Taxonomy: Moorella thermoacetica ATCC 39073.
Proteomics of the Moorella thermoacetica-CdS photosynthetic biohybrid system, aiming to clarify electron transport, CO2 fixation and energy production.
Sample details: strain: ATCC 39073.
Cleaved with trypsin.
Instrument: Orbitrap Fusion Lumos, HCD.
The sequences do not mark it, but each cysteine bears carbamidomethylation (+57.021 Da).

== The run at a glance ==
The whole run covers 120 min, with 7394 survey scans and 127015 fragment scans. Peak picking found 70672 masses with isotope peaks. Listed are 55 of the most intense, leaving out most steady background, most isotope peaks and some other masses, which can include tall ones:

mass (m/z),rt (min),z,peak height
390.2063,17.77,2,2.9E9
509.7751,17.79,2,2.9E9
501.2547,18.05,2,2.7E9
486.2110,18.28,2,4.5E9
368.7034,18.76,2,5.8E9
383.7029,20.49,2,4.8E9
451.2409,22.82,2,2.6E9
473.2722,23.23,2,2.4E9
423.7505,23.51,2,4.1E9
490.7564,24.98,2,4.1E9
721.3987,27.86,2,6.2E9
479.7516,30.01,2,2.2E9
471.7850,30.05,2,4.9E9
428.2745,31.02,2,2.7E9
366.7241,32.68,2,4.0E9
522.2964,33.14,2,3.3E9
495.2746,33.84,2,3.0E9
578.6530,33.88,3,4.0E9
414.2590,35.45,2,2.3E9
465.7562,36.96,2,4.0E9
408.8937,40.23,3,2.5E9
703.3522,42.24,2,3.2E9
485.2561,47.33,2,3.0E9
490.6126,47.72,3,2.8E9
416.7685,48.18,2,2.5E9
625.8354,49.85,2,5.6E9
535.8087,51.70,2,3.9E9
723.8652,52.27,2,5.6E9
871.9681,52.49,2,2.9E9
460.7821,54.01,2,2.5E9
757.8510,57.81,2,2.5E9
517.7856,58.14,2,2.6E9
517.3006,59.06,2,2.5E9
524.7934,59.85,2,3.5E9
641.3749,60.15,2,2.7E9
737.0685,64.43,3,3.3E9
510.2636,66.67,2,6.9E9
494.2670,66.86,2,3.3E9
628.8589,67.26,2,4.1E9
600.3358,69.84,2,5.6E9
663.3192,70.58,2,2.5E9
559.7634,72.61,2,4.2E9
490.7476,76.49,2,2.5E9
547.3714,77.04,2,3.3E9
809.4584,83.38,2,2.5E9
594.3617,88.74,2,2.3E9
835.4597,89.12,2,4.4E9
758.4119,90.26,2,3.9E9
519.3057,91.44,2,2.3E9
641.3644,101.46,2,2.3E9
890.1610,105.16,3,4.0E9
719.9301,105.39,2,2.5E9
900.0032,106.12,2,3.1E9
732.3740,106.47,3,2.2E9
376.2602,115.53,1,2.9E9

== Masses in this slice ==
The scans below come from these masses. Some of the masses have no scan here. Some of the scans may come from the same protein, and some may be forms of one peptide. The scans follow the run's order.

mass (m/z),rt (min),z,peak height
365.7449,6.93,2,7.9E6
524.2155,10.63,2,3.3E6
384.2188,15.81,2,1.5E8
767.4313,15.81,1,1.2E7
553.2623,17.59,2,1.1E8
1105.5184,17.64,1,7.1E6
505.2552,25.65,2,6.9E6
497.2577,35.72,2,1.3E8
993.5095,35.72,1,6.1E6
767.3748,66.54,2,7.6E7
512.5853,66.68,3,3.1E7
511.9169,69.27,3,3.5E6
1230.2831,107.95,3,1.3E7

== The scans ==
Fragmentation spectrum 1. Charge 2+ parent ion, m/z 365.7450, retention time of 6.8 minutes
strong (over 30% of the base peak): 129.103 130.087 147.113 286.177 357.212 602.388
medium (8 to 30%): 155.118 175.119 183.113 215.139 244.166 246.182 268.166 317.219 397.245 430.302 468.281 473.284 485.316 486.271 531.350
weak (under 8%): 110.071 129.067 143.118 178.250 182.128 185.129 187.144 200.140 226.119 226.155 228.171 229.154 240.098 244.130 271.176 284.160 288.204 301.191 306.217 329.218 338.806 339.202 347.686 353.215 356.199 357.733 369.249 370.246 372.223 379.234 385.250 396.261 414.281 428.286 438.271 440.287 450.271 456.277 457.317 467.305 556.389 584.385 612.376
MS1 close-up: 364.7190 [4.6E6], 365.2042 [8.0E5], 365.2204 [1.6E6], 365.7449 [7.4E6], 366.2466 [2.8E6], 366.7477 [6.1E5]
Plausible peptides:
- KATIAVK, probability 0.99
Source protein: Elongation factor G (fusA, Q2RFP4)
Peak identities:
147.113 y1 +K
246.182 y2 +V
317.219 y3 +A
430.302 y4 +I
531.350 y5 +T
602.388 y6 +A
200.140 b2 +KA
129.103 y1-H2O
130.087 y1-NH3
228.171 y2-H2O
229.154 y2-NH3
182.128 b2-H2O
183.113 b2-NH3
284.160 b3-NH3
396.261 b4-H2O
397.245 b4-NH3
468.281 b5-NH3
185.129 internal-IA
187.144 internal-TI-CO
215.139 internal-TI
268.166 internal-ATI-H2O
286.177 internal-ATI
357.212 internal-ATIA

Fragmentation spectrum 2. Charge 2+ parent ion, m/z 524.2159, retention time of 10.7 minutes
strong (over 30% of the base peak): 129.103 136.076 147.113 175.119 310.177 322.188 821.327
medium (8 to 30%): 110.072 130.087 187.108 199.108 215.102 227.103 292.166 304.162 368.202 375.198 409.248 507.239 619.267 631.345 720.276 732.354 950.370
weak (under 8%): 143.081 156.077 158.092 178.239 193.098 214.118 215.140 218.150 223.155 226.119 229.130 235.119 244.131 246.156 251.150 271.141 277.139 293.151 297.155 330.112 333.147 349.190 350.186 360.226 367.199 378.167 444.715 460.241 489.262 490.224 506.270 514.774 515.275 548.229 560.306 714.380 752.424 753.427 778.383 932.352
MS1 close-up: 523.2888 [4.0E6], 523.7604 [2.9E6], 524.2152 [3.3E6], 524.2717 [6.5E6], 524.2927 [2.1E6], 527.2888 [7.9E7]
Plausible peptides:
- PETGDEDER, probability 0.99
Source protein: Elongation factor G (fusA, Q2RFP4)
Peak identities:
175.119 y1 +R
304.162 y2 +E
548.229 y4 +ED
720.276 y6 +GD
821.327 y7 +T
950.370 y8 +E
227.103 b2 +PE
158.092 y1-NH3
932.352 y8-H2O
199.108 a2

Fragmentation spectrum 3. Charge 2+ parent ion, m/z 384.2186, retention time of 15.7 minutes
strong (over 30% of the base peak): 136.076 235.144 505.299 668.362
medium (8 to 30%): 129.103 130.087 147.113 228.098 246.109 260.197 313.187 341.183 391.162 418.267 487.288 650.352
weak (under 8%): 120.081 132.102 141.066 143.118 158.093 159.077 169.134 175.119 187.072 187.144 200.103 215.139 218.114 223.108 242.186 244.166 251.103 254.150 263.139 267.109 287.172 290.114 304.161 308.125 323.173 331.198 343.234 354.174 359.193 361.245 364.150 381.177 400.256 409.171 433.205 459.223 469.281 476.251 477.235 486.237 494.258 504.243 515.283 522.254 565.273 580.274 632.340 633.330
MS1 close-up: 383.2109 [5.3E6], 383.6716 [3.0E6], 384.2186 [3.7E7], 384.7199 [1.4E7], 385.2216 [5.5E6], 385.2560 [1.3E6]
Plausible peptides:
- VYSGTLK, probability 0.99
Source protein: Elongation factor G (fusA, Q2RFP4)
Peak identities:
147.113 y1 +K
260.197 y2 +L
361.245 y3 +T
418.267 y4 +G
505.299 y5 +S
668.362 y6 +Y
263.139 b2 +VY
129.103 y1-H2O
130.087 y1-NH3
242.186 y2-H2O
343.234 y3-H2O
400.256 y4-H2O
487.288 y5-H2O
650.352 y6-H2O
235.144 a2
141.066 internal-GT-H2O
159.077 internal-GT
187.144 internal-TL-CO
215.139 internal-TL
223.108 internal-YS-CO
228.098 internal-SGT-H2O
246.109 internal-SGT
251.103 internal-YS
290.114 internal-YSG-H2O
308.125 internal-YSG
359.193 internal-SGTL
409.171 internal-YSGT
136.076 imm(Y)

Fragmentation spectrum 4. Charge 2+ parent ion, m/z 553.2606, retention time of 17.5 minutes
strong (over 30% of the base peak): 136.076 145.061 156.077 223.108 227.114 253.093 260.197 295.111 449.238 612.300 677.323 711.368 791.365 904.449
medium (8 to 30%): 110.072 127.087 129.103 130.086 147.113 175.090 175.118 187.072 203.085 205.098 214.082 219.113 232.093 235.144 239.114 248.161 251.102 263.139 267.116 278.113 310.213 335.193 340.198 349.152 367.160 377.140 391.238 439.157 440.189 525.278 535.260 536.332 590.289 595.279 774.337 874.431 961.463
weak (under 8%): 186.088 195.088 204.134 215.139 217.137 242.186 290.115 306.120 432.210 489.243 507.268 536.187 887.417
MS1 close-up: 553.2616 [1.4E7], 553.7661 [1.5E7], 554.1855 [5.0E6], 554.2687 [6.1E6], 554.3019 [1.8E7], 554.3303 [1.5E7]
Plausible peptides:
- SGSYVYNSTK, probability 0.99
Source protein: Elongation factor G (fusA, Q2RFP4)
Peak identities:
147.113 y1 +K
248.161 y2 +T
335.193 y3 +S
449.238 y4 +N
612.300 y5 +Y
711.368 y6 +V
874.431 y7 +Y
961.463 y8 +S
145.061 b2 +SG
232.093 b3 +S
129.103 y1-H2O
130.086 y1-NH3
432.210 y4-NH3
595.279 y5-NH3
214.082 b3-H2O
136.076 imm(Y)
Apparently also in the isolation window: AMINSTNAER (2+), giving y1 175.118, b2 203.085, y4 489.243, y5 590.289, y6 677.323, y7 791.365, y8 904.449

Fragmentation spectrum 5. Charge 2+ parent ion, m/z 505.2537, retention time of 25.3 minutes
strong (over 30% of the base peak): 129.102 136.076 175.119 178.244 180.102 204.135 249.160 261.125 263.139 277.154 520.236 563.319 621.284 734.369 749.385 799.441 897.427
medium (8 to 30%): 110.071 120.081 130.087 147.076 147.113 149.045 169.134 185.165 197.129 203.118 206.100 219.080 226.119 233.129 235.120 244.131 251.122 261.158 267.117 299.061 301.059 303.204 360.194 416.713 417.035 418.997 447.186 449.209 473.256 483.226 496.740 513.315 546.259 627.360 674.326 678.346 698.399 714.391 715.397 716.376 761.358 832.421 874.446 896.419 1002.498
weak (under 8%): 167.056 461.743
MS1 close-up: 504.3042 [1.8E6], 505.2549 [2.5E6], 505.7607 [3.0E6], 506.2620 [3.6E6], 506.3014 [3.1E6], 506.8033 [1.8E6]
Plausible peptides:
- IM[+15.9949]ADPYVGK, probability 0.99
Source protein: Elongation factor G (fusA, Q2RFP4)
Peak identities:
147.113 y1 +K
204.135 y2 +G
303.204 y3 +V
563.319 y5 +PY
678.346 y6 +D
749.385 y7 +A
896.419 y8 +M[+15.9949]
261.125 b2 +IM[+15.9949]
447.186 b4 +AD
129.102 y1-H2O
130.087 y1-NH3
832.421 y8-CH4SO
197.129 b2-CH4SO
233.129 a2
473.256 parent-CH4SO++
496.740 parent-NH3++
360.194 internal-PYV
136.076 imm(Y)
Apparently also in the isolation window: LYLTSGDNK (2+), giving y2 261.158, b2 277.154, y5 520.236, y6 621.284, y7 734.369, y8 897.427

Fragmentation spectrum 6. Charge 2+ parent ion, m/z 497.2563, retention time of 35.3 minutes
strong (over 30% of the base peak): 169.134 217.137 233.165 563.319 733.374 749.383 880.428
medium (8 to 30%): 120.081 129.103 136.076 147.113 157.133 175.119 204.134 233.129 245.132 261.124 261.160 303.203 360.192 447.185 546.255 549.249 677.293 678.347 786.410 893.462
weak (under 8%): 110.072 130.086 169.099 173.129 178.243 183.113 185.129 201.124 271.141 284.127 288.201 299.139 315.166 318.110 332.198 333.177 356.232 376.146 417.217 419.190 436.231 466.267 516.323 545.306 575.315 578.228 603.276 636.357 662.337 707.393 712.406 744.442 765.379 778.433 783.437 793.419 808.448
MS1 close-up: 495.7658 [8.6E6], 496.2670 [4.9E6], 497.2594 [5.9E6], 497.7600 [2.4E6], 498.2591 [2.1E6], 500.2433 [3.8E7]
Compared with scan 5, this peptide measures about 15.99 Da lighter. Recurring here: that scan's y1, y2, y3, y5, y6 and y7. Moved by the same mass: that scan's b2 to 245.132, y8 to 880.428.
Plausible peptides:
- IMADPYVGK, probability 0.99
Source protein: Elongation factor G (fusA, Q2RFP4)
Peak identities:
147.113 y1 +K
204.134 y2 +G
303.203 y3 +V
466.267 y4 +Y
563.319 y5 +P
678.347 y6 +D
749.383 y7 +A
880.428 y8 +M
245.132 b2 +IM
129.103 y1-H2O
130.086 y1-NH3
217.137 a2
233.129 internal-PY-CO
261.124 internal-PY
318.110 internal-MAD
360.192 internal-PYV
417.217 internal-PYVG
447.185 internal-ADPY
136.076 imm(Y)

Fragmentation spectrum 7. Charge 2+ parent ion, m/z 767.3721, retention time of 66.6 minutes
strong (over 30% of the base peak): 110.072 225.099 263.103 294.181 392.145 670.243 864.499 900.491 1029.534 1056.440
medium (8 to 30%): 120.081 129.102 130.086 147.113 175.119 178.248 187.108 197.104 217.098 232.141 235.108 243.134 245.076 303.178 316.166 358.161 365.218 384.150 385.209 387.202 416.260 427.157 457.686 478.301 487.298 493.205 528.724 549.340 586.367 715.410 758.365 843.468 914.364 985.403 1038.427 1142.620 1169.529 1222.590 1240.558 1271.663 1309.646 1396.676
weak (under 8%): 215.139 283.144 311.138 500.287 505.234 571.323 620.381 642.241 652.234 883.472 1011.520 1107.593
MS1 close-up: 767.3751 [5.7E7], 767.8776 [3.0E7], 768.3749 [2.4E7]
Plausible peptides:
- HSSDNEPFAALAFK, probability 0.99
Source protein: Elongation factor G (fusA, Q2RFP4)
Peak identities:
147.113 y1 +K
294.181 y2 +F
365.218 y3 +A
478.301 y4 +L
549.340 y5 +A
620.381 y6 +A
864.499 y8 +PF
1107.593 y10 +NE
1309.646 y12 +SD
1396.676 y13 +S
225.099 b2 +HS
427.157 b4 +SD
670.243 b6 +NE
384.150 b7++ +P
914.364 b8 +F
457.686 b8++
985.403 b9 +A
493.205 b9++
1056.440 b10 +A
528.724 b10++
1169.529 b11 +L
1240.558 b12 +A
129.102 y1-H2O
130.086 y1-NH3
652.234 b6-H2O
1038.427 b10-H2O
197.104 a2
758.365 parent-H2O++
316.166 internal-PFA
387.202 internal-PFAA
500.287 internal-PFAAL
571.323 internal-PFAALA
110.072 imm(H)
120.081 imm(F)

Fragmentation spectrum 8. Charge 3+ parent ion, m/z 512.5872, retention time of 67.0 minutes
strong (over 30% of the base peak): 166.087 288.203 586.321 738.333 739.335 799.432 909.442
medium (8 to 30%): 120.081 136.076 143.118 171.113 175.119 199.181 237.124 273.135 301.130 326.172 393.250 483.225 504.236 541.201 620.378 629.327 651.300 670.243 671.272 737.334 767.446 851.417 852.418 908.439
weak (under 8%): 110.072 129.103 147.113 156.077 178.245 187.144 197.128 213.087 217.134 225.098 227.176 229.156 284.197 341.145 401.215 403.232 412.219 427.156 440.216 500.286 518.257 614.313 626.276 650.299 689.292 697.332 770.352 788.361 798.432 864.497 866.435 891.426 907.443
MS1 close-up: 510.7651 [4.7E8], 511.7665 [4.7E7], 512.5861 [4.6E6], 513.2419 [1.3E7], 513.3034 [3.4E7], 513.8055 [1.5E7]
Plausible peptides:
- HSSDNEPFAALAFK selected as M+2, probability 0.85
Source protein: Elongation factor G (fusA, Q2RFP4)
Peak identities:
147.113 y1 +K
620.378 y6
767.446 y7 +F
864.497 y8 +P
225.098 b2 +HS
427.156 b4 +SD
541.201 b5 +N
670.243 b6 +E
129.103 y1-H2O
110.072 imm(H)
120.081 imm(F)

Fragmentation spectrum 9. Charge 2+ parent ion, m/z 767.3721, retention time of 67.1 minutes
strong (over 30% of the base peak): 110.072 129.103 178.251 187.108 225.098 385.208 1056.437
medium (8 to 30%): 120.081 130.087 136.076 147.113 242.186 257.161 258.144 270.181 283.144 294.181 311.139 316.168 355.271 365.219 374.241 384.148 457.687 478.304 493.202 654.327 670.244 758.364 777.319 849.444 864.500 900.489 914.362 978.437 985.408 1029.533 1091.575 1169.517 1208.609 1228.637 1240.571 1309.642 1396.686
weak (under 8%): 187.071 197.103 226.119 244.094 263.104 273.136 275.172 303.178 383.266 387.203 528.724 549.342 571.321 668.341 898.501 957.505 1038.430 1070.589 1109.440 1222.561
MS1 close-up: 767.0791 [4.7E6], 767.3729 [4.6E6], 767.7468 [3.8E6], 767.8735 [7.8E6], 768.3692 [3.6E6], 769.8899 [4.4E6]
Same precursor as scan 7 and at about the same time. The peaks in common include that scan's y1, y2, y3, y4, y5, y8, y12 and y13.
Plausible peptides:
- HSSDNEPFAALAFK, probability 0.99
Source protein: Elongation factor G (fusA, Q2RFP4)
Peak identities:
147.113 y1 +K
294.181 y2 +F
365.219 y3 +A
478.304 y4 +L
549.342 y5 +A
864.500 y8 +PFA
1309.642 y12
1396.686 y13 +S
225.098 b2 +HS
670.244 b6
384.148 b7++ +P
914.362 b8 +F
457.687 b8++
985.408 b9 +A
493.202 b9++
1056.437 b10 +A
528.724 b10++
1169.517 b11 +L
1240.571 b12 +A
129.103 y1-H2O
130.087 y1-NH3
1038.430 b10-H2O
1222.561 b12-H2O
197.103 a2
758.364 parent-H2O++
244.094 internal-NE
316.168 internal-PFA
387.203 internal-PFAA
571.321 internal-PFAALA
110.072 imm(H)
120.081 imm(F)
Apparently also in the isolation window: LKGEEGLIMVHIEPQSYVQK (3+), giving b2 242.186, y2 275.172, y3 374.241, y7 849.444, b10 1070.589, y9 1091.575, y10 1228.637

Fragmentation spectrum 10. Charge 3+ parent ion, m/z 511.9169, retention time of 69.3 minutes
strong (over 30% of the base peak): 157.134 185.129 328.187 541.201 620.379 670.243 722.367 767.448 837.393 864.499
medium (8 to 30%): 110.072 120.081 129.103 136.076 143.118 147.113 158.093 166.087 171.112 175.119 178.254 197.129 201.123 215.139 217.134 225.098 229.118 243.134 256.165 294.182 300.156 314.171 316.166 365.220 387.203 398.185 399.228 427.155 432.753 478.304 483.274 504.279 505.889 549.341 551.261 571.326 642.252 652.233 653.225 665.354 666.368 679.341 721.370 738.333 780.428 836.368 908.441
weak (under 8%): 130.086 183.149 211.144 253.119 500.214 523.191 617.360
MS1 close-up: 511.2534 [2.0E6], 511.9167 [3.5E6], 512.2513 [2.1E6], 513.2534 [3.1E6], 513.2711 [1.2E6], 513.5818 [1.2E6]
Same neutral mass as scan 7, at another charge, but 3 min later. Recurring here: scan 7's b6, y1, y2, y3, y4, y5, y6 and y8.
Plausible peptides:
- HSSDNEPFAALAFK, probability 0.99
Source protein: Elongation factor G (fusA, Q2RFP4)
Peak identities:
147.113 y1 +K
294.182 y2 +F
365.220 y3 +A
478.304 y4 +L
549.341 y5 +A
620.379 y6 +A
767.448 y7 +F
864.499 y8 +P
432.753 y8++
225.098 b2 +HS
427.155 b4 +SD
541.201 b5 +N
670.243 b6 +E
129.103 y1-H2O
130.086 y1-NH3
523.191 b5-H2O
652.233 b6-H2O
642.252 a6
256.165 internal-AAL
316.166 internal-PFA
387.203 internal-PFAA
571.326 internal-PFAALA
110.072 imm(H)
120.081 imm(F)

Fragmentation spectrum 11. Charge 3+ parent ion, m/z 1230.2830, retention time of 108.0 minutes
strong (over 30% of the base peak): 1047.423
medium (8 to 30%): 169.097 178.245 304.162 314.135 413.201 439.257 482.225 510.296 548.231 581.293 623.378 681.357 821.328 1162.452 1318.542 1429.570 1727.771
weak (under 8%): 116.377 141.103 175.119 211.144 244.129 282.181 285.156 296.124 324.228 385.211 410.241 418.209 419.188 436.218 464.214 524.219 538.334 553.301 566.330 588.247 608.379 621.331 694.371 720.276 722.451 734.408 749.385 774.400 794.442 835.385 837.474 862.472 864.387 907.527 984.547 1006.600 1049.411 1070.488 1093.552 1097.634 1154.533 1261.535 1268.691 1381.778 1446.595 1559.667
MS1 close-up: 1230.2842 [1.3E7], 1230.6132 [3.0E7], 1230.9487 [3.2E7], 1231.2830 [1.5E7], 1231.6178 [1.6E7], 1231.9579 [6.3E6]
Compared with scan 2, this peptide measures about 2641.41 Da heavier. Shared peaks include scan 2's y1, y2, y4, y6 and y7.
Plausible peptides:
- GVQPLLDAIVDFLPAPTDVPAIQGVDPETGDEDER, probability 0.99
Source protein: Elongation factor G (fusA, Q2RFP4)
Peak identities:
175.119 y1 +R
304.162 y2 +E
419.188 y3 +D
548.231 y4 +E
720.276 y6 +GD
821.328 y7 +T
1047.423 y9 +PE
524.219 y9++
1162.452 y10 +D
1318.542 y12 +GV
1446.595 y13 +Q
1559.667 y14 +I
1727.771 y16 +PA
864.387 y16++
1070.488 y20++
1154.533 y22++ +PA
285.156 b3 +GVQ
608.379 b6 +PLL
794.442 b8 +DA
907.527 b9 +I
1006.600 b10 +V
1268.691 b12 +DF
1381.778 b13 +L
1429.570 y13-NH3
141.103 internal-PA-CO
169.097 internal-PA
211.144 internal-PL
282.181 internal-LPA
296.124 internal-PTD-H2O
314.135 internal-PTD
324.228 internal-PLL
410.241 internal-PAIQ
413.201 internal-PTDV
439.257 internal-PLLD
482.225 internal-PAPTD
510.296 internal-PLLDA
566.330 internal-PAIQGV
581.293 internal-PAPTDV
623.378 internal-PLLDAI

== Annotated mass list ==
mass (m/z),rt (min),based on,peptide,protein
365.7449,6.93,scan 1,KATIAVK,fusA
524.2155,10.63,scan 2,PETGDEDER,fusA
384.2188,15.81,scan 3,VYSGTLK,fusA
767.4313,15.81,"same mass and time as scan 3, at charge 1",VYSGTLK,fusA
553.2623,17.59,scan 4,SGSYVYNSTK,fusA
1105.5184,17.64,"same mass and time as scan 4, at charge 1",SGSYVYNSTK,fusA
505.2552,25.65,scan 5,IM[+15.9949]ADPYVGK,fusA
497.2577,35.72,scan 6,IMADPYVGK,fusA
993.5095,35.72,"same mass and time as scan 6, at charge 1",IMADPYVGK,fusA
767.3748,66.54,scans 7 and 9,HSSDNEPFAALAFK,fusA
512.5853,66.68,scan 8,HSSDNEPFAALAFK selected as M+2,fusA
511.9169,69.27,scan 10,HSSDNEPFAALAFK,fusA
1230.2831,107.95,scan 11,GVQPLLDAIVDFLPAPTDVPAIQGVDPETGDEDER,fusA

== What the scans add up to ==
- Scans 1, 2, 3, 4, 5, 6, 7, 8, 9, 10 and 11: 7 peptides of Elongation factor G (fusA, Q2RFP4). These scans cover residues 246-252, 266-323 and 329-345 of its 692 residues.